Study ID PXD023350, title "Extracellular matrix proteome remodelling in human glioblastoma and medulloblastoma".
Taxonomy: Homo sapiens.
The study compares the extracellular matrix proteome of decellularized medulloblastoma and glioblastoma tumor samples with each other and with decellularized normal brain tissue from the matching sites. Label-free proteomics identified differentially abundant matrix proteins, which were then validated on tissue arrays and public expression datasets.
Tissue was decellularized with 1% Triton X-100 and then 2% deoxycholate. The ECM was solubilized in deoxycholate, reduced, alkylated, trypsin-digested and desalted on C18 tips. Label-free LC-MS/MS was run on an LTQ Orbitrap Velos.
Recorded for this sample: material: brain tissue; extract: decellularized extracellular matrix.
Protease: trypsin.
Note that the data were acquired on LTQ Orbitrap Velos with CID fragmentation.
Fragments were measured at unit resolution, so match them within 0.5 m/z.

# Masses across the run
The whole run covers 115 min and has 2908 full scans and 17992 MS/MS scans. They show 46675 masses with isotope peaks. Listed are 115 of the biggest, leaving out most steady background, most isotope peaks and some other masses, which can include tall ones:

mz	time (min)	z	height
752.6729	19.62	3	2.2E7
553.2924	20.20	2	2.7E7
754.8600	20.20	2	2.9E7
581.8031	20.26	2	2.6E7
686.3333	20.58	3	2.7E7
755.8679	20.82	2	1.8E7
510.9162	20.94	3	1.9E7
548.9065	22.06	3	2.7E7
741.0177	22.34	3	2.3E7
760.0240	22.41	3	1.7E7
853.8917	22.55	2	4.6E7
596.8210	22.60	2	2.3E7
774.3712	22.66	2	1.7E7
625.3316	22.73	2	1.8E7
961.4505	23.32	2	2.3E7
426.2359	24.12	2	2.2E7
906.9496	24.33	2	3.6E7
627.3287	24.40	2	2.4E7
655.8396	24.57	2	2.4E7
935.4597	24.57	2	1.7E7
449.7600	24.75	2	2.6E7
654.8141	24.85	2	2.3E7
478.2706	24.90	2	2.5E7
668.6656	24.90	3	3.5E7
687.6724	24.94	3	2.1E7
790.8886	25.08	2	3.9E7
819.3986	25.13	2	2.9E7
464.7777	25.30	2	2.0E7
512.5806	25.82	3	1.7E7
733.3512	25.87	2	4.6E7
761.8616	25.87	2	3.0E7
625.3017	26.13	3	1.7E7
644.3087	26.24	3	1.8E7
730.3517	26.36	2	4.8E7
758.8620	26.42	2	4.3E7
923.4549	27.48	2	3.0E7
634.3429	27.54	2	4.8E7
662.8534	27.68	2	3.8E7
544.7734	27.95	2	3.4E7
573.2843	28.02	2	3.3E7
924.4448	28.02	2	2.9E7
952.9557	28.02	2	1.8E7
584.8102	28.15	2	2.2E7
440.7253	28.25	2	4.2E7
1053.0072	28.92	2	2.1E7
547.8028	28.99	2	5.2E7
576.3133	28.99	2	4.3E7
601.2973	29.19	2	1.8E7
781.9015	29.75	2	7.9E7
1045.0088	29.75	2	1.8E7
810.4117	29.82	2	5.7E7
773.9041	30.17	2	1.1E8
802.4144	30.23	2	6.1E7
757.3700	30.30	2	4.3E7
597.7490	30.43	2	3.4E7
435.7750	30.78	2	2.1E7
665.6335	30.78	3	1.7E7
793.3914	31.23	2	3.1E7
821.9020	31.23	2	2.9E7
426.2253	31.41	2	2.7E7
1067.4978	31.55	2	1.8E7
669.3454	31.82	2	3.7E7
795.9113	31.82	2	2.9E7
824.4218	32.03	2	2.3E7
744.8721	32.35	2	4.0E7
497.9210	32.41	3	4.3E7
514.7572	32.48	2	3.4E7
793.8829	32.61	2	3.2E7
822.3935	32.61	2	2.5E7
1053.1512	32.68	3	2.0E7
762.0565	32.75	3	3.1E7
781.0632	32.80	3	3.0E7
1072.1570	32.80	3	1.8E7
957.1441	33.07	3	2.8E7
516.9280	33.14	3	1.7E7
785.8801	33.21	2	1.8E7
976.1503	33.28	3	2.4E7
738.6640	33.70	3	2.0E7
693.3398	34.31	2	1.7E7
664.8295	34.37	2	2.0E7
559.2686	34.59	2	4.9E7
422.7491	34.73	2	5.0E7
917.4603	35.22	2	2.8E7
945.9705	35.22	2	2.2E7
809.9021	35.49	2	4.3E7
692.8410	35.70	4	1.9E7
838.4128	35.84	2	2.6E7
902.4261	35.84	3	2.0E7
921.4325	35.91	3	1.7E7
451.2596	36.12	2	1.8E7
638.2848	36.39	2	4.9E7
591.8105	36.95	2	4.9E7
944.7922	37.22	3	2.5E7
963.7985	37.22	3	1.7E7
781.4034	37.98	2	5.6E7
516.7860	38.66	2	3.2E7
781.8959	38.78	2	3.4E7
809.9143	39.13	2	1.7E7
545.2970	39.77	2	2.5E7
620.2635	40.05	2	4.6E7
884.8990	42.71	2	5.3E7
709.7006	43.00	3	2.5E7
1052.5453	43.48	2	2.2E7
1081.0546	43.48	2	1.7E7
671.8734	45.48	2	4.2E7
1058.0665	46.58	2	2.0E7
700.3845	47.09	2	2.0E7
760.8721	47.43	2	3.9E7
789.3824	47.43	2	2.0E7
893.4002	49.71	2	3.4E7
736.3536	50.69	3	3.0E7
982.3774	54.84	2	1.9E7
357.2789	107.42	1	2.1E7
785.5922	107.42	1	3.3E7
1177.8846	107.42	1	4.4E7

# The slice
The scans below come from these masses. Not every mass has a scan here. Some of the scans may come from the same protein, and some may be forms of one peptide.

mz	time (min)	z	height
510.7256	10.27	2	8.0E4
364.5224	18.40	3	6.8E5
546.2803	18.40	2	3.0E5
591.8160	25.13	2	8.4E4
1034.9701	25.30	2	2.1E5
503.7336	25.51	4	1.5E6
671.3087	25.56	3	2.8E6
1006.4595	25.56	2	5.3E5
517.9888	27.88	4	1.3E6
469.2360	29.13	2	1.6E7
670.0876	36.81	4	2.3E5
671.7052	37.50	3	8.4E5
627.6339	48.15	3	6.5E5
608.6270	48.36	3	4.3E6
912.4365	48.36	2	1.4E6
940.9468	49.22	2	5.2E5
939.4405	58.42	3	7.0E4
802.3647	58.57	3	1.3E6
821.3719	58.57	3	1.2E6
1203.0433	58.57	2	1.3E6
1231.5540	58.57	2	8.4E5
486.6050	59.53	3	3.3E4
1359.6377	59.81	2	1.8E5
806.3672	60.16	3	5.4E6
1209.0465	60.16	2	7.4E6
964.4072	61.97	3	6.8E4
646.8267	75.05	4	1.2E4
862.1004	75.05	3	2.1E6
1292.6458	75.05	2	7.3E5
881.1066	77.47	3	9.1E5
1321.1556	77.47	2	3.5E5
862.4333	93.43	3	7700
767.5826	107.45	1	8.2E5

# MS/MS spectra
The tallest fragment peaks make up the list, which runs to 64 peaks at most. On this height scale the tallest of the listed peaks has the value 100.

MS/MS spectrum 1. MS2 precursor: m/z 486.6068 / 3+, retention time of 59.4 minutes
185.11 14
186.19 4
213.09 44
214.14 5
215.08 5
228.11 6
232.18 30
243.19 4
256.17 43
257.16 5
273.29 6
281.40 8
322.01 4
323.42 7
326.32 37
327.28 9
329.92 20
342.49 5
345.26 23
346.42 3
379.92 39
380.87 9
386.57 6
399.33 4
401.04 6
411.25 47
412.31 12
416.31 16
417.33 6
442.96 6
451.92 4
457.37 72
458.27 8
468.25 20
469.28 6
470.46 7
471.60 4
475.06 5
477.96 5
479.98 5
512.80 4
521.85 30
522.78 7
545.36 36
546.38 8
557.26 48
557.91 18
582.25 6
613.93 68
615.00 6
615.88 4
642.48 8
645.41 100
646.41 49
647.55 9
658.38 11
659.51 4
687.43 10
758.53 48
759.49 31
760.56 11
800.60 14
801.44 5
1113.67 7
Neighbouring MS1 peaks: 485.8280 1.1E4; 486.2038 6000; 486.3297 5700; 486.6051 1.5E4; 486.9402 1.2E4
Matches:
#1 [Carbamidomethyl]-AAAITSDILEALGR (prob. 0.60)
#2 AAAITSD[Carbamidomethyl]ILEALGR (prob. 0.10)
The fragments leave the site open.
Source protein: Periostin (POSTN, Q15063), if the peptide is right
What each peak is (top candidate): {"y2": 232.18, "a3": 243.19, "y5++": 273.29, "y6++": 329.92, "y3": 345.26, "y4-NH3": 399.33, "y4": 416.31, "y4 isotope": 417.33, "b9++": 457.37, "b5-NH3": 468.25, "b5-NH3 isotope": 469.28, "b10-H2O++": 512.80, "b10++": 521.85, "y5": 545.36, "y5 isotope": 546.38, "b11++": 557.26, "b12++": 613.93, "b13++": 642.48, "y6": 658.38, "y6 isotope": 659.51, "b7": 687.43, "b8": 800.60, "b8 isotope": 801.44, "b11": 1113.67}

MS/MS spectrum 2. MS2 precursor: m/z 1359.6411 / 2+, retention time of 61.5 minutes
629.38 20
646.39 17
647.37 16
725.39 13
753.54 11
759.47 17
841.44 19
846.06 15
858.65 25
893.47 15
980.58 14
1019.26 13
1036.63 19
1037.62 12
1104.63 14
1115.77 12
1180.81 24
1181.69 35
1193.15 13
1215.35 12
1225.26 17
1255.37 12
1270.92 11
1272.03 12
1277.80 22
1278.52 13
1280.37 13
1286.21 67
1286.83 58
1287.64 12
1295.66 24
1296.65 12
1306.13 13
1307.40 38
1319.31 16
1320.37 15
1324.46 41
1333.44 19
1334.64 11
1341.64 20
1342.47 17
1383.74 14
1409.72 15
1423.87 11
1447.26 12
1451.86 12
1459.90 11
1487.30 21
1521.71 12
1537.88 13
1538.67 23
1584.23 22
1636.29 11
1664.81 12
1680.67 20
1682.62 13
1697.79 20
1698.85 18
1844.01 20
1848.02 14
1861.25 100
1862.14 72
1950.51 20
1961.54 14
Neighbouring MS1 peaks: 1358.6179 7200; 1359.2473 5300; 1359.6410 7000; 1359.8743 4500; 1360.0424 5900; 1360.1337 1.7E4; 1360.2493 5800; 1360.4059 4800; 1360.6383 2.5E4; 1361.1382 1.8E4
Matches:
#1 [Carbamidomethyl]-ANQQFLVYC[Carbamidomethyl]EIDGSGNGWTVFQK (prob. 0.35)
Source protein: Fibrinogen gamma chain (FGG, P02679), if the peptide is right
What each peak is: {"b5-NH3": 629.38, "b5": 646.39, "b6": 759.47, "b7-NH3": 841.44, "b7": 858.65, "y17++": 980.58, "y9": 1036.63, "y9 isotope": 1037.62, "y11": 1180.81, "b9": 1181.69, "y12-H2O": 1277.80, "y22-H2O++": 1286.83, "y12": 1295.66, "y12 isotope": 1296.65, "b11": 1423.87, "b12-NH3": 1521.71, "y14": 1537.88, "b12": 1538.67, "b14-H2O": 1664.81, "y15": 1697.79, "y15 isotope": 1698.85, "y16-NH3": 1844.01, "y16": 1861.25, "y16 isotope": 1862.14}

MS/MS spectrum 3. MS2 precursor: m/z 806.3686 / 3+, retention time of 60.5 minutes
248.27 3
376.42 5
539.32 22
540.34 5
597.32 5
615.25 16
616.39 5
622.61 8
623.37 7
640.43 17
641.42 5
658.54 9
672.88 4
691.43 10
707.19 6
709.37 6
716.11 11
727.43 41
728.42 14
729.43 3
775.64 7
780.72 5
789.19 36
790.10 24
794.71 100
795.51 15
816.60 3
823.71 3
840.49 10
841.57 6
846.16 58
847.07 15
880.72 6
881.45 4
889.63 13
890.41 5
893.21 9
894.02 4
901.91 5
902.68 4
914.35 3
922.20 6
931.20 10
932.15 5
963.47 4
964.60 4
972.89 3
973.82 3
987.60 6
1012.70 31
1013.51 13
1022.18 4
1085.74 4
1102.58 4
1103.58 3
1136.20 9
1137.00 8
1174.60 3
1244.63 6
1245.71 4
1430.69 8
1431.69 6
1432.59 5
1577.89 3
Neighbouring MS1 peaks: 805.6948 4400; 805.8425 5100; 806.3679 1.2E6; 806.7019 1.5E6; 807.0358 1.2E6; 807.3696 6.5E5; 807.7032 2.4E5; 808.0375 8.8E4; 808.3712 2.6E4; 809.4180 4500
Matches:
#1 FGSYC[Carbamidomethyl]PTTC[Carbamidomethyl]GIADFLSTYQTK (prob. 0.99)
Source protein: Fibrinogen gamma chain (FGG, P02679)
What each peak is: {"y2": 248.27, "y4": 539.32, "y4 isotope": 540.34, "b5-H2O": 597.32, "b5": 615.25, "b5 isotope": 616.39, "b11++": 622.61, "y5": 640.43, "y5 isotope": 641.42, "b12++": 658.54, "y6-H2O": 709.37, "b13++": 716.11, "y6": 727.43, "y6 isotope": 728.42, "b14++": 789.19, "y7": 840.49, "y7 isotope": 841.57, "b15++": 846.16, "b16++": 889.63, "y16-H2O++": 893.21, "y16++": 901.91, "b8": 914.35, "b17-H2O++": 931.20, "y8": 987.60, "b18-H2O++": 1012.70, "y9": 1102.58, "y9 isotope": 1103.58, "b20++": 1136.20, "b11": 1244.63, "b11 isotope": 1245.71, "b13": 1430.69, "b13 isotope": 1431.69}

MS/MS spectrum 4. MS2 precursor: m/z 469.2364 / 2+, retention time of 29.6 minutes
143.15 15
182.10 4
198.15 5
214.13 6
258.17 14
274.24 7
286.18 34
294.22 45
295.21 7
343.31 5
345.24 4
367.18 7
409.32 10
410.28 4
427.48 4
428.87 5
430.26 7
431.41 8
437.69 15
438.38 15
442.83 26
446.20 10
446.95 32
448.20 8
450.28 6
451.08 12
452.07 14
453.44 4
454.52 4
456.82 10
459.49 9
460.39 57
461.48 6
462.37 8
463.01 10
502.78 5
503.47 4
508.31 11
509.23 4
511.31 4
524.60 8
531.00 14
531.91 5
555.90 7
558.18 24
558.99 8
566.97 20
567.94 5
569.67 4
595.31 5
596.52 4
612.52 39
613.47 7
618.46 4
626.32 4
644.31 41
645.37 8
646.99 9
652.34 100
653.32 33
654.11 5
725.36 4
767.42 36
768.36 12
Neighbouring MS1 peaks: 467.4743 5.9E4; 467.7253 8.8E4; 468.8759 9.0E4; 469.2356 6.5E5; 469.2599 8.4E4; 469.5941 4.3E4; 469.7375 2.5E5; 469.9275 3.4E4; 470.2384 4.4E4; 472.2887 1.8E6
Matches:
#1 [Carbamidomethyl]-LDGSVDFK (prob. 0.75)
Source protein: Fibrinogen gamma chain (FGG, P02679), if the peptide is right
What each peak is: {"a1": 143.15, "a2": 258.17, "b2": 286.18, "y2": 294.22, "b3": 343.31, "y3": 409.32, "b4": 430.26, "parent-H2O++": 460.39, "y4": 508.31, "y4 isotope": 509.23, "b5-H2O": 511.31, "y5": 595.31, "b6-H2O": 626.32, "b6": 644.31, "b6 isotope": 645.37, "y6": 652.34, "y6 isotope": 653.32, "y7": 767.42, "y7 isotope": 768.36}

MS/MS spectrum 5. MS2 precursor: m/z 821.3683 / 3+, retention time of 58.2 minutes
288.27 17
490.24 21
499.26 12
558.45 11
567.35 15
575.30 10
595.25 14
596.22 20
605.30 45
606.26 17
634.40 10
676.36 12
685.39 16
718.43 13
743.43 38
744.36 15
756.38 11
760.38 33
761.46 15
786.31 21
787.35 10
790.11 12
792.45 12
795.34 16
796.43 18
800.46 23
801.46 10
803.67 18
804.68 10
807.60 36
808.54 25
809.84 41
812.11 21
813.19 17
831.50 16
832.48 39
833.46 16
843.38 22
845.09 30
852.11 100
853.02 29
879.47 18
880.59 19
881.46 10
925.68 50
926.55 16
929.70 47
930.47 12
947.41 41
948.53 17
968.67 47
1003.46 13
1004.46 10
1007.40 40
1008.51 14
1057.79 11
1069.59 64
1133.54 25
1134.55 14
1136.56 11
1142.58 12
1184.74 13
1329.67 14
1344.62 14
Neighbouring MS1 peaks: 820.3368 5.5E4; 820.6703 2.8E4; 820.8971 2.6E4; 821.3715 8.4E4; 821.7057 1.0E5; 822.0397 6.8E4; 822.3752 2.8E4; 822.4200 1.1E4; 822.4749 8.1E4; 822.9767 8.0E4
Matches:
#1 [Carbamidomethyl]-GSFTYFAPSNEAWDNLDSDIR (prob. 0.60)
Source protein: Periostin (POSTN, Q15063), if the peptide is right
What each peak is: {"y2": 288.27, "y4": 490.24, "y9++": 567.35, "b5-H2O": 595.25, "y5": 605.30, "y5 isotope": 606.26, "y6": 718.43, "b6": 760.38, "b6 isotope": 761.46, "b7": 831.50, "y7": 832.48, "y7 isotope": 833.46, "y15++": 852.11, "y16++": 925.68, "b16++": 929.70, "y8": 947.41, "y8 isotope": 948.53, "y17++": 1007.40, "y18++": 1057.79, "y9": 1133.54, "y9 isotope": 1134.55, "b12": 1329.67}

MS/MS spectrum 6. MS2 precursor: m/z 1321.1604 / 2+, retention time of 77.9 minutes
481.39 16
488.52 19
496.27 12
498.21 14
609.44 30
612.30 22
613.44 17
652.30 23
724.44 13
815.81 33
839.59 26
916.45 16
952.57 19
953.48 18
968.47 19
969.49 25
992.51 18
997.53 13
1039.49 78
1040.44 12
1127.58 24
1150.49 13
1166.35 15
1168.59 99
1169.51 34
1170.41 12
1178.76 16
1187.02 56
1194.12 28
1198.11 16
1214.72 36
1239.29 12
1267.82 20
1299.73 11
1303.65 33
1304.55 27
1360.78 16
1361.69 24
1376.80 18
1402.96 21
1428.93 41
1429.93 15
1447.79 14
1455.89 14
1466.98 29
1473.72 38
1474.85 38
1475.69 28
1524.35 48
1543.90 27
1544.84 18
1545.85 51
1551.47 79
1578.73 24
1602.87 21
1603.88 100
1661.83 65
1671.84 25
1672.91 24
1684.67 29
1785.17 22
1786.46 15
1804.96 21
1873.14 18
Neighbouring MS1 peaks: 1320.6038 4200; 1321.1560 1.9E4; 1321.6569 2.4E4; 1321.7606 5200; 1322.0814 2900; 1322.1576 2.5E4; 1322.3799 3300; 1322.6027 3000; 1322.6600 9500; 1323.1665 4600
Matches:
#1 [Carbamidomethyl]-VLTQIGTSIQDFIEAEDDLSSFR (prob. 0.70)
Source protein: Periostin (POSTN, Q15063), if the peptide is right
What each peak is: {"b4-H2O": 481.39, "y4": 496.27, "y5": 609.44, "b5": 612.30, "b6-NH3": 652.30, "y6": 724.44, "y7 or b8-H2O": 839.59, "b9-H2O": 952.57, "y8": 968.47, "y9": 1039.49, "y9 isotope": 1040.44, "y10-H2O": 1150.49, "y10": 1168.59, "y10 isotope": 1169.51, "y21++": 1187.02, "b12": 1360.78, "y12": 1428.93, "y12 isotope": 1429.93, "b13-H2O": 1455.89, "b13": 1473.72, "b13 isotope": 1474.85, "y13": 1543.90, "y13 isotope": 1544.84, "b14": 1602.87, "y14": 1671.84, "y14 isotope": 1672.91}

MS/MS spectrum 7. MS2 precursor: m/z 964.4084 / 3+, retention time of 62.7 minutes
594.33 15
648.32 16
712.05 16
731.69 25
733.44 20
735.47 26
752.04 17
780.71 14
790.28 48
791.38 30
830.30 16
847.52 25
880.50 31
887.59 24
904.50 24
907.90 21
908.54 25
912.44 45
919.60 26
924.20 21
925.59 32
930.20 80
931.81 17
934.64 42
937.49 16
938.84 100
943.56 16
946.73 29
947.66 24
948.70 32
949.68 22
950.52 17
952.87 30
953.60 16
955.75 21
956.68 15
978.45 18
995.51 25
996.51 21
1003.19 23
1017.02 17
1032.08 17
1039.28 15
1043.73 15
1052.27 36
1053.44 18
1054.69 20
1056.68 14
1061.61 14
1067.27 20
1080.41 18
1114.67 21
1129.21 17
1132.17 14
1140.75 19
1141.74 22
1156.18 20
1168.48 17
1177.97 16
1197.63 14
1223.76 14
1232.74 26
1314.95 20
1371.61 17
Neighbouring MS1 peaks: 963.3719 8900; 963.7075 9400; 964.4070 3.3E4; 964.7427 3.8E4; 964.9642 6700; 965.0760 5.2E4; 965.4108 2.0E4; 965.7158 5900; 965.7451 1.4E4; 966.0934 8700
Matches:
#1 LTYAYFAGGDAGDAFDGFDFGD[Carbamidomethyl]DPSDK (prob. 0.10)
#2 LTYAYFAGGDAGDAFDGFDFGDD[Carbamidomethyl]PSDK (prob. 0.10)
#3 LTYAYFAGGDAGDAFDGFDFGDDPSD[Carbamidomethyl]K (prob. 0.10)
The fragments leave the site open.
Source protein: Fibrinogen gamma chain (FGG, P02679), if the peptide is right
What each peak is (top candidate): {"b5-H2O or b12++": 594.33, "y6": 733.44, "y7": 790.28, "y7 isotope": 791.38, "b7": 830.30, "b8": 887.59, "y8": 937.49, "y19++": 1003.19, "y9": 1052.27, "y9 isotope": 1053.44, "y21++": 1067.27, "y22++": 1140.75, "b23++": 1223.76, "y12": 1371.61}

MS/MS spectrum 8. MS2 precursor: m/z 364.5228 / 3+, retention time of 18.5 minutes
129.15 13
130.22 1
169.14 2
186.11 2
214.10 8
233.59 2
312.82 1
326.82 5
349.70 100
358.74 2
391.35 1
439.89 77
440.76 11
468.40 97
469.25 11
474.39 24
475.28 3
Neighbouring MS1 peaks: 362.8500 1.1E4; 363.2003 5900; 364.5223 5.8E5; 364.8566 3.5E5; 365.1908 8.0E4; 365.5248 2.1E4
Matches:
#1 [Carbamidomethyl]-VGPEADKYR (prob. 0.85)
Source protein: Fibrinogen gamma chain (FGG, P02679)
What each peak is: {"a1": 129.15, "a2": 186.11, "b2": 214.10, "y5++": 326.82, "y7++": 439.89, "y8++": 468.40}

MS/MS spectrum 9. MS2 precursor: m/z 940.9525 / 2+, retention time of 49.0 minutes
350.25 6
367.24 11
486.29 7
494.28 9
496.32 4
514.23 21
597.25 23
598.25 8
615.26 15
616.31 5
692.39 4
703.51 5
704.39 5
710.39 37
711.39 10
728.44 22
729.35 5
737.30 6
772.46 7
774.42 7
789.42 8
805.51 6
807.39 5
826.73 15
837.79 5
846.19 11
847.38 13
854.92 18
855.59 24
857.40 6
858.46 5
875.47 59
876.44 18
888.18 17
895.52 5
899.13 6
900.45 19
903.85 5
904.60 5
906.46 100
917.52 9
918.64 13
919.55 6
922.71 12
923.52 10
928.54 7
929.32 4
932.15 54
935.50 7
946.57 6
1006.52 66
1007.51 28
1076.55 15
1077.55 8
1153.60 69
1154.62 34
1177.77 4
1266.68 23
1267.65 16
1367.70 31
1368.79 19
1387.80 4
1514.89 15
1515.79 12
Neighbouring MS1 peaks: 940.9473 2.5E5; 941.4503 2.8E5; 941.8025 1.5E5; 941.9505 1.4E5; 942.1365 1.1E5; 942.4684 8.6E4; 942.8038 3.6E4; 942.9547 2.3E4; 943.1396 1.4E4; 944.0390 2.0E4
Matches:
#1 [Carbamidomethyl]-DGHFTLFAPTNEAFEK (prob. 0.75)
#2 DGH[Carbamidomethyl]FTLFAPTNEAFEK (prob. 0.10)
#3 D[Carbamidomethyl]GHFTLFAPTNEAFEK (prob. 0.05)
The fragments leave the site open.
Source protein: Periostin (POSTN, Q15063)
What each peak is (top candidate): {"b3": 367.24, "a4": 486.29, "y4": 494.28, "b4-H2O": 496.32, "b4": 514.23, "b5-H2O": 597.25, "b5": 615.26, "b5 isotope": 616.31, "b6-H2O": 710.39, "b6-H2O isotope": 711.39, "b6": 728.44, "b6 isotope": 729.35, "y6": 737.30, "y14++": 826.73, "y15-H2O++": 846.19, "a7": 847.38, "y15++": 854.92, "b7-H2O": 857.40, "b7": 875.47, "b7 isotope": 876.44, "y8-H2O": 917.52, "b8-H2O": 928.54, "parent-H2O++": 932.15, "y8": 935.50, "b8": 946.57, "y9": 1006.52, "y9 isotope": 1007.51, "y10": 1153.60, "y10 isotope": 1154.62, "y11": 1266.68, "y11 isotope": 1267.65, "y12": 1367.70, "y12 isotope": 1368.79, "b12": 1387.80, "y13": 1514.89, "y13 isotope": 1515.79}

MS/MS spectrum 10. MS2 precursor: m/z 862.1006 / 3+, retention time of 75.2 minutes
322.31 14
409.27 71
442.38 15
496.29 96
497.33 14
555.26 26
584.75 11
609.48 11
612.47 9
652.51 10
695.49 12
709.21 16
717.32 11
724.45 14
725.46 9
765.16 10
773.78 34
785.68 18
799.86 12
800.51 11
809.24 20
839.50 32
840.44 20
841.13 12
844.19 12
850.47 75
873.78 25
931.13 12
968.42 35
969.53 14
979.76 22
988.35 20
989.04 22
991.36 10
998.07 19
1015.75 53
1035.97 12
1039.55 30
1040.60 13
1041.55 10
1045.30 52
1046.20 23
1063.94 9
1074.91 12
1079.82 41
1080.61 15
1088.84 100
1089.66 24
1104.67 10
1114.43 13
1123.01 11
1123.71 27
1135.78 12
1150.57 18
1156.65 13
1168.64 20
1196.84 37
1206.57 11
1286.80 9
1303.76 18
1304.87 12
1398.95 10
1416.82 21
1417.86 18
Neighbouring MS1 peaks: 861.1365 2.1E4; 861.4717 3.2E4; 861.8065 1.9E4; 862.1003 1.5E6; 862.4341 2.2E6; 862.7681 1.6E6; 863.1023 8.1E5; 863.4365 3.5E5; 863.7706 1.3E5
Matches:
#1 VLTQIGTSIQDFIEAEDDLSSFR (prob. 0.99)
Source protein: Periostin (POSTN, Q15063)
What each peak is: {"y2": 322.31, "y3": 409.27, "b4": 442.38, "y4": 496.29, "y4 isotope": 497.33, "b5": 555.26, "y5": 609.48, "b6": 612.47, "b12++": 652.51, "b7-H2O": 695.49, "b13++": 709.21, "y6": 724.45, "b14++": 773.78, "b8": 800.51, "b15++": 809.24, "y7": 839.50, "y7 isotope": 840.44, "b16++": 873.78, "b17++": 931.13, "y8": 968.42, "y8 isotope": 969.53, "b18-H2O++": 979.76, "y18++": 1015.75, "y9": 1039.55, "y9 isotope": 1040.60, "b19++": 1045.30, "b20-H2O++": 1079.82, "b20++": 1088.84, "y10-H2O": 1150.57, "b11": 1156.65, "y10": 1168.64, "b22-H2O++": 1196.84, "b12": 1303.76, "b12 isotope": 1304.87, "b13": 1416.82, "b13 isotope": 1417.86}

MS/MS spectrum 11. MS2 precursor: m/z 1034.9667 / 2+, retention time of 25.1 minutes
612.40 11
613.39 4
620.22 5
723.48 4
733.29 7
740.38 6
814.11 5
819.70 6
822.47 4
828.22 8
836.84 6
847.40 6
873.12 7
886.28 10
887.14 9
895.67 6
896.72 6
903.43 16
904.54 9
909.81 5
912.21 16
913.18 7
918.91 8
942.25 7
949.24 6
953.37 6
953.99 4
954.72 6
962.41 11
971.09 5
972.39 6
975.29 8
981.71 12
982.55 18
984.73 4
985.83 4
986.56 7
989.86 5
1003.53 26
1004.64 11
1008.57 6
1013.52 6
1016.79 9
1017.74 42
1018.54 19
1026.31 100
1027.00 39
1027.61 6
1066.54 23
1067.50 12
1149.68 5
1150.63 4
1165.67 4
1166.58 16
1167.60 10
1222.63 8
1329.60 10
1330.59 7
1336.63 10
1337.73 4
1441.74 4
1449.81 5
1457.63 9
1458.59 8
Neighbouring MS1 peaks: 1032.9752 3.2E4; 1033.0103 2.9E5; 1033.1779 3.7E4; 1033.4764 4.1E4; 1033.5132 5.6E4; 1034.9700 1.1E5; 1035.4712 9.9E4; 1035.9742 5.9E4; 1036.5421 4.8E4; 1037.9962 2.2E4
Matches:
#1 C[Carbamidomethyl]HAGH[Carbamidomethyl]LNGVYYQGGTYSK (prob. 0.50)
#2 C[Carbamidomethyl]H[Carbamidomethyl]AGHLNGVYYQGGTYSK (prob. 0.15)
#3 [Carbamidomethyl]-C[Carbamidomethyl]HAGHLNGVYYQGGTYSK (prob. 0.10)
The fragments leave the site open.
Source protein: Fibrinogen gamma chain (FGG, P02679), if the peptide is right
What each peak is (top candidate): {"y6": 612.40, "y6 isotope": 613.39, "b5": 620.22, "b6": 733.29, "y7": 740.38, "y14++": 822.47, "b7": 847.40, "y8": 903.43, "b9-NH3": 986.56, "b9": 1003.53, "b9 isotope": 1004.64, "parent-H2O++": 1026.31, "y9": 1066.54, "y9 isotope": 1067.50, "y10": 1165.67, "b10": 1166.58, "b10 isotope": 1167.60, "y11": 1222.63, "b11": 1329.60, "b11 isotope": 1330.59, "y12": 1336.63, "y12 isotope": 1337.73, "y13": 1449.81, "b12": 1457.63, "b12 isotope": 1458.59}

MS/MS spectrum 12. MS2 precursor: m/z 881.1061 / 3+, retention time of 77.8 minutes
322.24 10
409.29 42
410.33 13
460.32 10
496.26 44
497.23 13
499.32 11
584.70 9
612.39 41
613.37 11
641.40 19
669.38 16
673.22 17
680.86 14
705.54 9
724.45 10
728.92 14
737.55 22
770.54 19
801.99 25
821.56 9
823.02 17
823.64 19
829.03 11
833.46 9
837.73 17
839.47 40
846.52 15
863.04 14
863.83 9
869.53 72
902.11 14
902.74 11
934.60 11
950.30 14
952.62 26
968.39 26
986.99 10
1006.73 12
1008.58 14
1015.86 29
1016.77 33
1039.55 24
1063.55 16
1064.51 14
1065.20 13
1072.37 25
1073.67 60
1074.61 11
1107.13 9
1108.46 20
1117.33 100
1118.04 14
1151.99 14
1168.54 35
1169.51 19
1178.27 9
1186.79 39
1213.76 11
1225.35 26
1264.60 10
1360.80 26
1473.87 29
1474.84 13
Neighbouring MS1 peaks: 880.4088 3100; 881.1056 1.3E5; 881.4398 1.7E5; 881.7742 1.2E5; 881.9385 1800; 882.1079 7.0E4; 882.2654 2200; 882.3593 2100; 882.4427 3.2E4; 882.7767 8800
Relative to scan 10, the neutral mass is about 57.02 Da heavier. Recurring here: scan 10's y3, y4, y6, y7, y8, y9, y10 and y18++. Moved by the same mass: scan 10's b4 to 499.32, b5 to 612.39, b6 to 669.38, b11 to 1213.76, b12 to 1360.80.
Matches:
#1 [Carbamidomethyl]-VLTQIGTSIQDFIEAEDDLSSFR (prob. 0.70)
Source protein: Periostin (POSTN, Q15063), if the peptide is right
What each peak is: {"y2": 322.24, "y3": 409.29, "y3 isotope": 410.33, "y4": 496.26, "y4 isotope": 497.23, "b4": 499.32, "b5": 612.39, "b5 isotope": 613.37, "y11++": 641.40, "b6": 669.38, "b12++": 680.86, "y6": 724.45, "b13++": 737.55, "b7": 770.54, "b14++": 801.99, "b15++": 837.73, "y7": 839.47, "b16++": 902.11, "b9-H2O": 952.62, "y8": 968.39, "y17++": 986.99, "y18-H2O++": 1006.73, "y18++": 1015.86, "b18++": 1016.77, "y9": 1039.55, "y19++": 1072.37, "b19++": 1073.67, "b20++": 1117.33, "y10": 1168.54, "y10 isotope": 1169.51, "y21++": 1186.79, "b11": 1213.76, "b22-H2O++": 1225.35, "y11-NH3": 1264.60, "b12": 1360.80, "b13": 1473.87, "b13 isotope": 1474.84}

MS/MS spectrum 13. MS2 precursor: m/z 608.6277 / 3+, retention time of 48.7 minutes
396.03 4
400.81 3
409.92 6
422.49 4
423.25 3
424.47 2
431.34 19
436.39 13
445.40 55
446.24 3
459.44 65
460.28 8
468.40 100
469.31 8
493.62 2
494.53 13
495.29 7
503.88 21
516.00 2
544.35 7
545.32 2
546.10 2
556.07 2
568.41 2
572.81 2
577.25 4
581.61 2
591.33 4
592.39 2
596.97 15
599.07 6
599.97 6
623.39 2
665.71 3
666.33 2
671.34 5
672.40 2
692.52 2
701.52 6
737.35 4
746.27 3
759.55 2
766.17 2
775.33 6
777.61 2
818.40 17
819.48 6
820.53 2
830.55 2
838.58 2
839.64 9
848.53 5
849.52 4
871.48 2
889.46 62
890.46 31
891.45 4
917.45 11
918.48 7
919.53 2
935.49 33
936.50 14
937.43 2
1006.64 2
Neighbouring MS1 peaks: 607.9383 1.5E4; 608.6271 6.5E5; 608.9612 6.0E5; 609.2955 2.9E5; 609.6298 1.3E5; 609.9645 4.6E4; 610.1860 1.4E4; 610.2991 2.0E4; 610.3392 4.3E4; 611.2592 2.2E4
Matches:
#1 DGHFTLFAPTNEAFEK (prob. 0.99)
Source protein: Periostin (POSTN, Q15063)
What each peak is: {"b8-H2O++": 436.39, "b8++": 445.40, "y8-H2O++": 459.44, "y8++": 468.40, "y9++": 503.88, "b10++": 544.35, "b6": 671.34, "b6 isotope": 672.40, "b13++": 701.52, "y6": 737.35, "b7": 818.40, "b7 isotope": 819.48, "b15++": 839.64, "b8": 889.46, "b8 isotope": 890.46, "y8-H2O": 917.45, "y8-H2O isotope": 918.48, "y8": 935.49, "y8 isotope": 936.50}

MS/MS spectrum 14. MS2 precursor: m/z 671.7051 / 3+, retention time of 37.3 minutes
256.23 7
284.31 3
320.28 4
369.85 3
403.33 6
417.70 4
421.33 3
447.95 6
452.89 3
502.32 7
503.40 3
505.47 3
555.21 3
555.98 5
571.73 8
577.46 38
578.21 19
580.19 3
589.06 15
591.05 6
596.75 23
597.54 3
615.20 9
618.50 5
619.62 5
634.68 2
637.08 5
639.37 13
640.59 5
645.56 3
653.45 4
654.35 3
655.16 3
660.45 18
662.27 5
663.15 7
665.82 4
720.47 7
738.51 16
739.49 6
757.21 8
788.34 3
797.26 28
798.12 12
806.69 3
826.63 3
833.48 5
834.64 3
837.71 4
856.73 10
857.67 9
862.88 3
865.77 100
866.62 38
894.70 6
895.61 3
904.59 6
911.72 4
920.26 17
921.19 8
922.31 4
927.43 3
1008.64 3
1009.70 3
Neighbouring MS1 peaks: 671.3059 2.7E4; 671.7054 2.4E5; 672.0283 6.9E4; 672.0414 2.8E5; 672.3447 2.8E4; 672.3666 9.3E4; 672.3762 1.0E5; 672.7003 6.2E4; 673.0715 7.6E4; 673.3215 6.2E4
Matches:
#1 [Carbamidomethyl]-IIHGNQIATNGVVHVIDR (prob. 0.85)
Source protein: Periostin (POSTN, Q15063)
What each peak is: {"a2": 256.23, "b2": 284.31, "b3": 421.33, "y4": 502.32, "y16+++": 577.46, "b11++": 589.06, "y11++": 591.05, "y17+++": 615.20, "y5": 639.37, "y6": 738.51, "y6 isotope": 739.49, "y15++ or b15-H2O++": 797.26, "b7": 833.48, "b7 isotope": 834.64, "y7": 837.71, "y16-H2O++": 856.73, "y16++": 865.77, "y8": 894.70, "y8 isotope": 895.61, "b8": 904.59, "b17++": 920.26, "y9": 1008.64}

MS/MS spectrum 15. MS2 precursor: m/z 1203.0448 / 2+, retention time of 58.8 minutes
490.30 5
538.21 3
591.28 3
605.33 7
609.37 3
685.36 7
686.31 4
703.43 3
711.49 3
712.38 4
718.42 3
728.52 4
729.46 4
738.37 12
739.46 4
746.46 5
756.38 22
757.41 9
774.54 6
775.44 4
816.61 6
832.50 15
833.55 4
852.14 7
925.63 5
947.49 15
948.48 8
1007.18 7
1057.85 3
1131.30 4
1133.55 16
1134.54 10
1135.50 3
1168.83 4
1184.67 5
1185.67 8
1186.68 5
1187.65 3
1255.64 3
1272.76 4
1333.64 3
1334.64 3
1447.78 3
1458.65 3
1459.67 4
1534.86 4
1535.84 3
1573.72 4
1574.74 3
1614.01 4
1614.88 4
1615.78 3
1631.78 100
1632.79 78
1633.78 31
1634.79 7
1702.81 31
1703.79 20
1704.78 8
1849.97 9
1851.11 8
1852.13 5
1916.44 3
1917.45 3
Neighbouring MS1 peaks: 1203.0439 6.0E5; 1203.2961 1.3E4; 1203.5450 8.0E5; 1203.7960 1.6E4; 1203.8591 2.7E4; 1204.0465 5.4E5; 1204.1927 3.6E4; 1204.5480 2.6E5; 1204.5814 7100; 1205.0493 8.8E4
Matches:
#1 GSFTYFAPSNEAWDNLDSDIR (prob. 0.99)
Source protein: Periostin (POSTN, Q15063)
What each peak is: {"y4": 490.30, "b5-H2O": 538.21, "y5": 605.33, "b6-H2O": 685.36, "b6": 703.43, "y6": 718.42, "a7": 746.46, "b7-H2O": 756.38, "b7-H2O isotope": 757.41, "y14++": 816.61, "y7": 832.50, "y7 isotope": 833.55, "y15++": 852.14, "y16++": 925.63, "y8": 947.49, "y8 isotope": 948.48, "y17++": 1007.18, "y19++": 1131.30, "y9": 1133.55, "y9 isotope": 1134.54, "b11-NH3": 1184.67, "b12-NH3": 1255.64, "y11": 1333.64, "y12": 1447.78, "b13": 1458.65, "b13 isotope": 1459.67, "y13": 1534.86, "y13 isotope": 1535.84, "b14": 1573.72, "b14 isotope": 1574.74, "y14": 1631.78, "y14 isotope": 1632.79, "y15": 1702.81, "y15 isotope": 1703.79, "y16": 1849.97, "y16 isotope": 1851.11}

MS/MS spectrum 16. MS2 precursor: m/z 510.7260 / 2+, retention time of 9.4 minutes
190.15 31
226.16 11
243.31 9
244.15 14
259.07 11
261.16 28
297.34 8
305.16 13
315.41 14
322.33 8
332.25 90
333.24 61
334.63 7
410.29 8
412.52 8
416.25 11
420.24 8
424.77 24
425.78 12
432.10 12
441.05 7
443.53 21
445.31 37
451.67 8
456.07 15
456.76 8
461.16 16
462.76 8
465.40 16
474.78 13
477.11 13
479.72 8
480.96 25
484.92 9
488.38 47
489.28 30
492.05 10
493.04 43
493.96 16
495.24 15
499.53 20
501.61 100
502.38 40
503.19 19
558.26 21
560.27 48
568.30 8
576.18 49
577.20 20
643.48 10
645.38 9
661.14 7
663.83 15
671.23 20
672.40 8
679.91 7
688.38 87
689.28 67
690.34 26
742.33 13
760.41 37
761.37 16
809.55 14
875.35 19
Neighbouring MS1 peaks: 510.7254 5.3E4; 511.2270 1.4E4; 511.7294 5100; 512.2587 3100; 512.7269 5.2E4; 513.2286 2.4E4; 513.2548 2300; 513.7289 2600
Matches:
#1 [Carbamidomethyl]-DC[Carbamidomethyl]QDIANK (prob. 0.85)
Source protein: Fibrinogen gamma chain (FGG, P02679)
What each peak is: {"y2-NH3": 244.15, "y2": 261.16, "a2": 305.16, "y3": 332.25, "y7++": 424.77, "y4": 445.31, "b3": 461.16, "parent-H2O++": 501.61, "b4-H2O": 558.26, "y5": 560.27, "b4": 576.18, "b4 isotope": 577.20, "b5-H2O": 671.23, "b5-H2O isotope": 672.40, "y6": 688.38, "b6-H2O": 742.33, "b6": 760.41, "b6 isotope": 761.37}

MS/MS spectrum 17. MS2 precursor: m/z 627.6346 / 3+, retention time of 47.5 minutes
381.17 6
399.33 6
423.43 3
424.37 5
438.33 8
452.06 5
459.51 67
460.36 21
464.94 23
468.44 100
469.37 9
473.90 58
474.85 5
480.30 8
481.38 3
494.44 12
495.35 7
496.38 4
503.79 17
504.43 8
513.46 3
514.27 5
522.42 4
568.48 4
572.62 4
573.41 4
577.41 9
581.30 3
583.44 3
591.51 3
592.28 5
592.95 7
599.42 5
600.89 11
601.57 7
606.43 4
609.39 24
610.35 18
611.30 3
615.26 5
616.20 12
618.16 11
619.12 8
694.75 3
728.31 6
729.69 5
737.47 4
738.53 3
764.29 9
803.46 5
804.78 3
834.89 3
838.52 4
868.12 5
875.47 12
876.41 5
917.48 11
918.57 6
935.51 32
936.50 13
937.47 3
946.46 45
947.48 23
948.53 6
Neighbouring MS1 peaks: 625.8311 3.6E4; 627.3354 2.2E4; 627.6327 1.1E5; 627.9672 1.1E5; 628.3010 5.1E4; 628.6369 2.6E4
Relative to scan 13, the neutral mass is about 57.02 Da heavier. Recurring here: scan 13's y6, y8, y8++ and y9++. Shifted by that mass, divided by the ion's charge: scan 13's b6 to 728.31, b7 to 875.47, b8 to 946.46, b8++ to 473.90.
Matches:
#1 [Carbamidomethyl]-DGHFTLFAPTNEAFEK (prob. 0.50)
#2 DGH[Carbamidomethyl]FTLFAPTNEAFEK (prob. 0.15)
The fragments leave the site open.
Source protein: Periostin (POSTN, Q15063), if the peptide is right
What each peak is (top candidate): {"b7++": 438.33, "y8-H2O++": 459.51, "b8-H2O++": 464.94, "y8++": 468.44, "b8++": 473.90, "y4": 494.44, "y9++": 503.79, "b4": 514.27, "y10++": 577.41, "b5": 615.26, "b6": 728.31, "y6": 737.47, "y7": 838.52, "b7": 875.47, "b7 isotope": 876.41, "y8": 935.51, "y8 isotope": 936.50, "b8": 946.46, "b8 isotope": 947.48}

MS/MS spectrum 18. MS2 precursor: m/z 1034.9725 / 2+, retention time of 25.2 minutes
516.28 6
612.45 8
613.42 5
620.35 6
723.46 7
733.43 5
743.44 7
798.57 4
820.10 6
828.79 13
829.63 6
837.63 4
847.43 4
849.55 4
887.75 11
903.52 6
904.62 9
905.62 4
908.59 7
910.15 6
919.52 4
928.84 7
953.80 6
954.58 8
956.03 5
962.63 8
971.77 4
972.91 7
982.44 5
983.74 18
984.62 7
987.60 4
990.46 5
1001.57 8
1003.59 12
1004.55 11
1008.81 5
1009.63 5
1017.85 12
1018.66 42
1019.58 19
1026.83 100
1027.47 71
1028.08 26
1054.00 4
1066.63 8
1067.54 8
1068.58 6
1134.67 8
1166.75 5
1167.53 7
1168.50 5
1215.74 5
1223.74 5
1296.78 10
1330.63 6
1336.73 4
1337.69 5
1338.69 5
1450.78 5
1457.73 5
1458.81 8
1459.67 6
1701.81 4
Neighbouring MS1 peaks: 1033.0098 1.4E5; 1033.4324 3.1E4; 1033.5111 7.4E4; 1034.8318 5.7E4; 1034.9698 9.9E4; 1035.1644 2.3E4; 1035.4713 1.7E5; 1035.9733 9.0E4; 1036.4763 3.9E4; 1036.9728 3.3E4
Matches:
#1 C[Carbamidomethyl]H[Carbamidomethyl]AGHLNGVYYQGGTYSK (prob. 0.15)
#2 C[Carbamidomethyl]HAGH[Carbamidomethyl]LNGVYYQGGTYSK (prob. 0.10)
#3 [Carbamidomethyl]-C[Carbamidomethyl]HAGHLNGVYYQGGTYSK (prob. 0.10)
The fragments leave the site open.
Source protein: Fibrinogen gamma chain (FGG, P02679), if the peptide is right
What each peak is (top candidate): {"y6": 612.45, "b5": 620.35, "y7-NH3": 723.46, "b6": 733.43, "b7": 847.43, "y8": 903.52, "b8": 904.62, "b8 isotope": 905.62, "b9": 1003.59, "y9": 1066.63, "b10": 1166.75, "y12": 1336.73, "b12": 1457.73}

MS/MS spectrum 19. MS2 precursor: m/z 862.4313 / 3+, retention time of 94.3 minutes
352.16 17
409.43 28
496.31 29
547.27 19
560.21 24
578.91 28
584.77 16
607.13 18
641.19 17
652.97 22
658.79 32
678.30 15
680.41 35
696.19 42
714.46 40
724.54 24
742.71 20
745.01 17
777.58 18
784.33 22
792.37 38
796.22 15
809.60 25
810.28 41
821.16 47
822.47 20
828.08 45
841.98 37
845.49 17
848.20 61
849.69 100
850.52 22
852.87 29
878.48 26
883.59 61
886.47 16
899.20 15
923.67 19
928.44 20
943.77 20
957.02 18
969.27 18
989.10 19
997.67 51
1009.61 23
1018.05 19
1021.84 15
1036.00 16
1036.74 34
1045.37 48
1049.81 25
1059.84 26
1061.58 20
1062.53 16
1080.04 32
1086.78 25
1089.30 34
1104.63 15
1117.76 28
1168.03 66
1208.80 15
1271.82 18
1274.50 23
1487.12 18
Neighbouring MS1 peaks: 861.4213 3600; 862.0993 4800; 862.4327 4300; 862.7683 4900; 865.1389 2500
Matches:
#1 VLTQ[Deamidated]IGTSIQDFIEAEDDLSSFR (prob. 0.40)
#2 VLTQIGTSIQ[Deamidated]DFIEAEDDLSSFR (prob. 0.20)
The fragments leave the site open.
Source protein: Periostin (POSTN, Q15063), if the peptide is right
What each peak is (top candidate): {"y3": 409.43, "y4": 496.31, "y10++": 584.77, "y11++": 641.19, "b12++": 652.97, "b7": 714.46, "y6": 724.54, "b15++": 809.60, "y7-NH3": 822.47, "b18++": 989.10, "b19-H2O++": 1036.74, "b19++": 1045.37, "b20-H2O++": 1080.04, "b20++": 1089.30}

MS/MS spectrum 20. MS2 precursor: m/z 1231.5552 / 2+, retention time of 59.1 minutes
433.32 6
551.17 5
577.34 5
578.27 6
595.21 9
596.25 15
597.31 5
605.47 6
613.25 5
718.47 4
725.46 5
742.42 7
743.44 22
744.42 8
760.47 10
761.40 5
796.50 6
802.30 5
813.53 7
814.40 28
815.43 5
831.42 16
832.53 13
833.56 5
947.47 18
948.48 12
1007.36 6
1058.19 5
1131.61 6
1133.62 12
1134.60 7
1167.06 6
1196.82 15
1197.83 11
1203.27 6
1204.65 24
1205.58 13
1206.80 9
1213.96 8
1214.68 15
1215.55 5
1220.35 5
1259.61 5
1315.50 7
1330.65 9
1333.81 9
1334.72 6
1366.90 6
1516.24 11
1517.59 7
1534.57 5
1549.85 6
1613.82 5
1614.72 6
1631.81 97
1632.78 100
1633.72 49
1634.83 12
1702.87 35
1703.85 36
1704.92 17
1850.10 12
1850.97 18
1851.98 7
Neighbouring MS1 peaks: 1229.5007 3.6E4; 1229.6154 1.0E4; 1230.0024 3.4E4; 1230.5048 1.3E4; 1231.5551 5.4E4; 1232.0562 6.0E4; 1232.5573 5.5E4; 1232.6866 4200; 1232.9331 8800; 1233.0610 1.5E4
Matches:
#1 [Carbamidomethyl]-GSFTYFAPSNEAWDNLDSDIR (prob. 0.35)
Source protein: Periostin (POSTN, Q15063), if the peptide is right
What each peak is: {"b5-H2O": 595.21, "y5": 605.47, "b5": 613.25, "y6": 718.47, "b6-H2O": 742.42, "b6": 760.47, "b6 isotope": 761.40, "b7-H2O": 813.53, "y7-H2O or b7-NH3": 814.40, "b7": 831.42, "y7": 832.53, "y7 isotope": 833.56, "y8": 947.47, "y8 isotope": 948.48, "y9": 1133.62, "y9 isotope": 1134.60, "y10": 1204.65, "y10 isotope": 1205.58, "y11": 1333.81, "y11 isotope": 1334.72, "y14-NH3": 1614.72, "y14": 1631.81, "y14 isotope": 1632.78, "y15": 1702.87, "y15 isotope": 1703.85, "y16": 1850.10}

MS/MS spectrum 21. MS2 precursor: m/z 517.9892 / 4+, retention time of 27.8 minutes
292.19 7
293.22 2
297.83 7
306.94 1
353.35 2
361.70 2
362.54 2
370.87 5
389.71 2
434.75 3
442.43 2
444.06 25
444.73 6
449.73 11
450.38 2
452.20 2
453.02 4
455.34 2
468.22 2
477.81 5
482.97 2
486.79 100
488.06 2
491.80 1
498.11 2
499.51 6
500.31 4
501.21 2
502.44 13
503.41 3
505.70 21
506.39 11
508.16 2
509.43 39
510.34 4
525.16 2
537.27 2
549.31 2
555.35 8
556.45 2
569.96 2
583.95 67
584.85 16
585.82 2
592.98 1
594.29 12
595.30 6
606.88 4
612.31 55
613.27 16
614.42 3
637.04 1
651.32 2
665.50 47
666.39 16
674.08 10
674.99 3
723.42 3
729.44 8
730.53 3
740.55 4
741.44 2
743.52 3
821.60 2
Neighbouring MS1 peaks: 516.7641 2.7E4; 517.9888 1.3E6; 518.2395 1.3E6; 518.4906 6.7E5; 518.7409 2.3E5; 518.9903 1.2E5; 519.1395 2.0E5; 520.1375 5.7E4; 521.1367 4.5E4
Matches:
#1 [Carbamidomethyl]-C[Carbamidomethyl]HAGHLNGVYYQGGTYSK (prob. 0.50)
#2 C[Carbamidomethyl]HAGH[Carbamidomethyl]LNGVYYQGGTYSK (prob. 0.10)
#3 C[Carbamidomethyl]H[Carbamidomethyl]AGHLNGVYYQGGTYSK (prob. 0.10)
The fragments leave the site open.
Source protein: Fibrinogen gamma chain (FGG, P02679), if the peptide is right
What each peak is (top candidate): {"b12+++": 486.79, "b9++": 502.44, "b13+++": 505.70, "y5": 555.35, "y5 isotope": 556.45, "b10++": 583.95, "y6-H2O": 594.29, "y6": 612.31, "y6 isotope": 613.27, "b11++": 665.50, "b12++": 729.44, "y7": 740.55, "y7 isotope": 741.44}

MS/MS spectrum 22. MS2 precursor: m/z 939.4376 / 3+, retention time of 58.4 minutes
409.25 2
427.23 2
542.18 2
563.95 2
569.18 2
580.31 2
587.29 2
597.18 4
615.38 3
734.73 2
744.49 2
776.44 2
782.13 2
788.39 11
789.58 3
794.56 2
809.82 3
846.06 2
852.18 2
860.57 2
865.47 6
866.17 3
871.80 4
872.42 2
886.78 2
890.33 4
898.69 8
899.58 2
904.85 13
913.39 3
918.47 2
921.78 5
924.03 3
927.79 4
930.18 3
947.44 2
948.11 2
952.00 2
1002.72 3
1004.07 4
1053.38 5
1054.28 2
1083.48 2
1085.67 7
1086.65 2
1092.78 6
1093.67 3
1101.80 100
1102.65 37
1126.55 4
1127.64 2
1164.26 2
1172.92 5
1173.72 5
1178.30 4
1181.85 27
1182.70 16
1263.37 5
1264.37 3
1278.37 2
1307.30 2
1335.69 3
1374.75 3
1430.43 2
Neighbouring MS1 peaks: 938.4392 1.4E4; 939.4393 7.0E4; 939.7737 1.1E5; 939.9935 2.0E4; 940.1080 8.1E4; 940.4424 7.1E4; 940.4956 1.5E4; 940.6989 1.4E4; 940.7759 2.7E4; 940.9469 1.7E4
Matches:
#1 FGSYC[Carbamidomethyl]PTTC[Carbamidomethyl]GIADFLSTYQTKVD[Carbamidomethyl]K (prob. 0.15)
#2 FGSYC[Carbamidomethyl]PTTC[Carbamidomethyl]GIADFLSTYQTK[Carbamidomethyl]VDK (prob. 0.15)
The fragments leave the site open.
Source protein: Fibrinogen gamma chain (FGG, P02679), if the peptide is right
What each peak is (top candidate): {"y9++": 563.95, "b5-H2O": 597.18, "b5": 615.38, "y20+++": 788.39, "y17++": 1002.72, "b19++": 1085.67, "y19++": 1101.80, "y9": 1126.55, "y9 isotope": 1127.64, "y20++": 1181.85, "y21++": 1263.37}

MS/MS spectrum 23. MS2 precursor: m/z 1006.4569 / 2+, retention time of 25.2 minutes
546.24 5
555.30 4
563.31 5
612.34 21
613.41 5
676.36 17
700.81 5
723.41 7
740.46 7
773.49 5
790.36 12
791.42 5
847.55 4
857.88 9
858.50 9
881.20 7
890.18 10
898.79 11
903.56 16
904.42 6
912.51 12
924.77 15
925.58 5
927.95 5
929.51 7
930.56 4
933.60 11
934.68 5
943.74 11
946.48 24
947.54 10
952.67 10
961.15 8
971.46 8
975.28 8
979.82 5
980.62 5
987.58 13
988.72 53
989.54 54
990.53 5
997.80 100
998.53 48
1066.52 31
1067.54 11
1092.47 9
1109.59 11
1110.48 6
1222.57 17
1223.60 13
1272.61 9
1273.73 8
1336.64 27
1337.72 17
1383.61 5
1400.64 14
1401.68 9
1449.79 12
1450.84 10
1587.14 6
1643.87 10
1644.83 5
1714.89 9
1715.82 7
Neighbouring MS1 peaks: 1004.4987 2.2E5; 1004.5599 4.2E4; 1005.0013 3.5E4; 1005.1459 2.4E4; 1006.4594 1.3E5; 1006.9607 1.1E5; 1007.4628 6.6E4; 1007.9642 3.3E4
Matches:
#1 C[Carbamidomethyl]HAGHLNGVYYQGGTYSK (prob. 0.99)
Source protein: Fibrinogen gamma chain (FGG, P02679)
What each peak is: {"y5": 555.30, "b5": 563.31, "y6": 612.34, "y6 isotope": 613.41, "b6": 676.36, "b12++": 700.81, "y7-NH3": 723.41, "y7": 740.46, "b7-NH3": 773.49, "b7": 790.36, "b7 isotope": 791.42, "b8": 847.55, "y16++": 857.88, "y8": 903.56, "y8 isotope": 904.42, "b9-NH3": 929.51, "b9-NH3 isotope": 930.56, "b17++": 933.60, "b9": 946.48, "b9 isotope": 947.54, "parent-H2O++": 997.80, "y9": 1066.52, "y9 isotope": 1067.54, "b10-NH3": 1092.47, "b10": 1109.59, "b10 isotope": 1110.48, "y11": 1222.57, "y11 isotope": 1223.60, "b11": 1272.61, "b11 isotope": 1273.73, "y12": 1336.64, "y12 isotope": 1337.72, "b12-NH3": 1383.61, "b12": 1400.64, "b12 isotope": 1401.68, "y13": 1449.79, "y13 isotope": 1450.84, "y15": 1643.87, "y15 isotope": 1644.83, "y16": 1714.89, "y16 isotope": 1715.82}

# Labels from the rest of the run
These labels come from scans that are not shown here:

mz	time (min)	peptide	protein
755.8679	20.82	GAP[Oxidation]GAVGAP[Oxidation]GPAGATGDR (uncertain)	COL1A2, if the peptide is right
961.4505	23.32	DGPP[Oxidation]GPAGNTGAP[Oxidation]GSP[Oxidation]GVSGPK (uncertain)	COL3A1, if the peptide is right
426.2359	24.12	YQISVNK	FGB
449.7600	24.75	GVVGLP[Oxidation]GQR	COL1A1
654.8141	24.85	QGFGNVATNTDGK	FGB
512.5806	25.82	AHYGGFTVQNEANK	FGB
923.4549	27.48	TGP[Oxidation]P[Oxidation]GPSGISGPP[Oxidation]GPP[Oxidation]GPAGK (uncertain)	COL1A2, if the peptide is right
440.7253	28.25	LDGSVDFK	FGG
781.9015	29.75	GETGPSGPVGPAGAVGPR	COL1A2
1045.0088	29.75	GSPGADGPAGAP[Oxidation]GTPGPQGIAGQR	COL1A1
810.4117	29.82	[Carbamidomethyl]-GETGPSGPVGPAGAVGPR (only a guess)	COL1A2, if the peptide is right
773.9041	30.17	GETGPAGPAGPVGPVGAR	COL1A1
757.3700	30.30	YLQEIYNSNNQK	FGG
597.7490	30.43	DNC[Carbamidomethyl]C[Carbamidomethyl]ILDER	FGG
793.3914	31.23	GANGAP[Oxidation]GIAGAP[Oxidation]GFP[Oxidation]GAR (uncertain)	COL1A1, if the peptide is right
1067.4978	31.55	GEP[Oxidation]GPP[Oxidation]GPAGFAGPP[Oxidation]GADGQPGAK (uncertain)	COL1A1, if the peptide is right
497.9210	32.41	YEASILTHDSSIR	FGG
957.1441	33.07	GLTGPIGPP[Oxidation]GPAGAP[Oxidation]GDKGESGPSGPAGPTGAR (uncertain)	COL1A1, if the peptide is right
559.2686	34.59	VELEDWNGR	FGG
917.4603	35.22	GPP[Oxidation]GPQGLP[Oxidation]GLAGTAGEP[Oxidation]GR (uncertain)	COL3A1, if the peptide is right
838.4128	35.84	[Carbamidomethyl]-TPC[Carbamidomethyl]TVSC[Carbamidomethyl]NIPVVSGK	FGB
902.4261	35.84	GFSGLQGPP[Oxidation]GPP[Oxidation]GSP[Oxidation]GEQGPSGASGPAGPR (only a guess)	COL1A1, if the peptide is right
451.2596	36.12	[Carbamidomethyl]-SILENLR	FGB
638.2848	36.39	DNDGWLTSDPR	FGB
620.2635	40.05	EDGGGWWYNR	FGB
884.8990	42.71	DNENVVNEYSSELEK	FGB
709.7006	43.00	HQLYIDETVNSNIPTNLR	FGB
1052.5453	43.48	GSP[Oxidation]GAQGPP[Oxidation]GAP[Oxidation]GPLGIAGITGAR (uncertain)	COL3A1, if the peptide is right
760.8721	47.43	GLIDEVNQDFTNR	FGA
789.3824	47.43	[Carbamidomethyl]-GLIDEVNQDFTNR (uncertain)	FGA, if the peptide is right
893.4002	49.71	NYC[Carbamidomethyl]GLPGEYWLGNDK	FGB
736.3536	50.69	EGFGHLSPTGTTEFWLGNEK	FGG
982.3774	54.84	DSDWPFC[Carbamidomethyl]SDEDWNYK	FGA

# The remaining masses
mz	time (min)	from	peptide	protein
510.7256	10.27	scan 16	[Carbamidomethyl]-DC[Carbamidomethyl]QDIANK	FGG
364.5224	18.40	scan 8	[Carbamidomethyl]-VGPEADKYR	FGG
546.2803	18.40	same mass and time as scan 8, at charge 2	[Carbamidomethyl]-VGPEADKYR	FGG
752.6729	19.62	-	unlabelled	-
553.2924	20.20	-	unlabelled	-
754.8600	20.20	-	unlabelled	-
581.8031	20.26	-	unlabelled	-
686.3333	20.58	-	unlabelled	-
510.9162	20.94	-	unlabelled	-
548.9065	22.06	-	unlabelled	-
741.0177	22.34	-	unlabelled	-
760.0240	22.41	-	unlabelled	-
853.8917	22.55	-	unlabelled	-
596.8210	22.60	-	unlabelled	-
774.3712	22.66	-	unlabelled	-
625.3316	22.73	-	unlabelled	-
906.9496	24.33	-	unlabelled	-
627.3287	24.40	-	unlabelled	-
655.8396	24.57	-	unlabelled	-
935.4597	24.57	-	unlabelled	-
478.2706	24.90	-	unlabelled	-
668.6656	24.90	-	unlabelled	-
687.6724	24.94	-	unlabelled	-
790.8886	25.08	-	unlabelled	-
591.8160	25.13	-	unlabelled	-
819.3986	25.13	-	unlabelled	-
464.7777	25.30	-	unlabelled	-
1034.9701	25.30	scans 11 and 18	C[Carbamidomethyl]HAGH[Carbamidomethyl]LNGVYYQGGTYSK (uncertain)	FGG, if the peptide is right
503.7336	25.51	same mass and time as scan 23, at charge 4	C[Carbamidomethyl]HAGHLNGVYYQGGTYSK	FGG
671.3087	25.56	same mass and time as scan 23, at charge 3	C[Carbamidomethyl]HAGHLNGVYYQGGTYSK	FGG
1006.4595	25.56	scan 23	C[Carbamidomethyl]HAGHLNGVYYQGGTYSK	FGG
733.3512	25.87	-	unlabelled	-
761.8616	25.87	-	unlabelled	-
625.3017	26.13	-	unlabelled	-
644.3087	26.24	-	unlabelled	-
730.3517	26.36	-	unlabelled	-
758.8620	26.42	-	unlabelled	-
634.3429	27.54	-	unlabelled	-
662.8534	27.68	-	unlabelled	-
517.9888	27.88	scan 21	[Carbamidomethyl]-C[Carbamidomethyl]HAGHLNGVYYQGGTYSK (uncertain)	FGG, if the peptide is right
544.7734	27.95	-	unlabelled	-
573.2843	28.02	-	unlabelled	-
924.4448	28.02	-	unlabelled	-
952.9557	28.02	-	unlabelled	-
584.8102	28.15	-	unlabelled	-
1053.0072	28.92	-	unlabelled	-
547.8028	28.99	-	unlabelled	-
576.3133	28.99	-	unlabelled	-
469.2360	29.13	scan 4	[Carbamidomethyl]-LDGSVDFK (uncertain)	FGG, if the peptide is right
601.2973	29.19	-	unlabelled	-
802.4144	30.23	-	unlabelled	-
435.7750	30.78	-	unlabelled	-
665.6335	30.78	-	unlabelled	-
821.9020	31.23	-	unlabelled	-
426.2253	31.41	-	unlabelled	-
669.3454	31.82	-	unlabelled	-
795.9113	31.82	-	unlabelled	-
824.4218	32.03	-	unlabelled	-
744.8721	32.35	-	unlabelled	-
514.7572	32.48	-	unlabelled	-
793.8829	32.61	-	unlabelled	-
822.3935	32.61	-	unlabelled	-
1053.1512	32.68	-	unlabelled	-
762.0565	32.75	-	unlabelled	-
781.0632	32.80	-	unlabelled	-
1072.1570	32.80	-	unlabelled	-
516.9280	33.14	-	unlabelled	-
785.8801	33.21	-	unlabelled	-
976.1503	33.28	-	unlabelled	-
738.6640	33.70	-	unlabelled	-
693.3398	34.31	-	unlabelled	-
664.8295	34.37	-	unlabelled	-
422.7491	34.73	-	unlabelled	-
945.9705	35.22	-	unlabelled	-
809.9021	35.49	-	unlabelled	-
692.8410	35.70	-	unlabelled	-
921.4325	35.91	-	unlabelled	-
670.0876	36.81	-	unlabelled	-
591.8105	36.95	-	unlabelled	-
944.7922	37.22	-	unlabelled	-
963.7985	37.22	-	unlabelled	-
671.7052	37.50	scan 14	[Carbamidomethyl]-IIHGNQIATNGVVHVIDR	POSTN
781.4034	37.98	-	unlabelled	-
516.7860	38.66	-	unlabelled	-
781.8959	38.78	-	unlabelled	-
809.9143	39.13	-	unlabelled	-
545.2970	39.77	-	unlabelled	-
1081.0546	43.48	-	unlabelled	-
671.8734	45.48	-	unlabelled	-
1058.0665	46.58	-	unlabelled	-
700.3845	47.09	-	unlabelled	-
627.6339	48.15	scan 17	[Carbamidomethyl]-DGHFTLFAPTNEAFEK (uncertain)	POSTN, if the peptide is right
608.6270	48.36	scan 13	DGHFTLFAPTNEAFEK	POSTN
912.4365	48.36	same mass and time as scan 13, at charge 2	DGHFTLFAPTNEAFEK	POSTN
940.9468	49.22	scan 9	[Carbamidomethyl]-DGHFTLFAPTNEAFEK (site uncertain)	POSTN
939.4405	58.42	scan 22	FGSYC[Carbamidomethyl]PTTC[Carbamidomethyl]GIADFLSTYQTKVD[Carbamidomethyl]K (only a guess)	FGG, if the peptide is right
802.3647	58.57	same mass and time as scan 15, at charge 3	GSFTYFAPSNEAWDNLDSDIR	POSTN
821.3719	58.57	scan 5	[Carbamidomethyl]-GSFTYFAPSNEAWDNLDSDIR (uncertain)	POSTN, if the peptide is right
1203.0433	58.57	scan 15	GSFTYFAPSNEAWDNLDSDIR	POSTN
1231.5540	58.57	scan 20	[Carbamidomethyl]-GSFTYFAPSNEAWDNLDSDIR (only a guess)	POSTN, if the peptide is right
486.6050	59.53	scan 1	[Carbamidomethyl]-AAAITSDILEALGR (uncertain)	POSTN, if the peptide is right
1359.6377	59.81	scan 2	[Carbamidomethyl]-ANQQFLVYC[Carbamidomethyl]EIDGSGNGWTVFQK (only a guess)	FGG, if the peptide is right
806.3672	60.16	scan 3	FGSYC[Carbamidomethyl]PTTC[Carbamidomethyl]GIADFLSTYQTK	FGG
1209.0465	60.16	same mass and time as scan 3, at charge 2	FGSYC[Carbamidomethyl]PTTC[Carbamidomethyl]GIADFLSTYQTK	FGG
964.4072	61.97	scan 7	LTYAYFAGGDAGDAFDGFDFGD[Carbamidomethyl]DPSDK (only a guess)	FGG, if the peptide is right
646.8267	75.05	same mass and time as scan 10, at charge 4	VLTQIGTSIQDFIEAEDDLSSFR	POSTN
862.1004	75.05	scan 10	VLTQIGTSIQDFIEAEDDLSSFR	POSTN
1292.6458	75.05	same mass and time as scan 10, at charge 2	VLTQIGTSIQDFIEAEDDLSSFR	POSTN
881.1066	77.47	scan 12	[Carbamidomethyl]-VLTQIGTSIQDFIEAEDDLSSFR (uncertain)	POSTN, if the peptide is right
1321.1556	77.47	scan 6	[Carbamidomethyl]-VLTQIGTSIQDFIEAEDDLSSFR (uncertain)	POSTN, if the peptide is right
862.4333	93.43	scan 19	VLTQ[Deamidated]IGTSIQDFIEAEDDLSSFR (only a guess)	POSTN, if the peptide is right
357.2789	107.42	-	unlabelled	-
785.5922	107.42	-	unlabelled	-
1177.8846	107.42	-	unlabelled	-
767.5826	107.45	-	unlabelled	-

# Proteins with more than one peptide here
- Scans 3, 8, 16 and 23: 4 peptides of Fibrinogen gamma chain (FGG, P02679). These scans cover residues 41-61, 178-185, 293-301 and 365-382 of its 453 residues. Scans 2, 4, 7, 11, 18, 21 and 22 may belong here too.
- Scans 9, 10, 13, 14 and 15: 4 peptides of Periostin (POSTN, Q15063). These scans cover residues 130-150, 211-251 and 266-281 of its 836 residues. Scans 1, 5, 6, 12, 17, 19 and 20 may belong here too.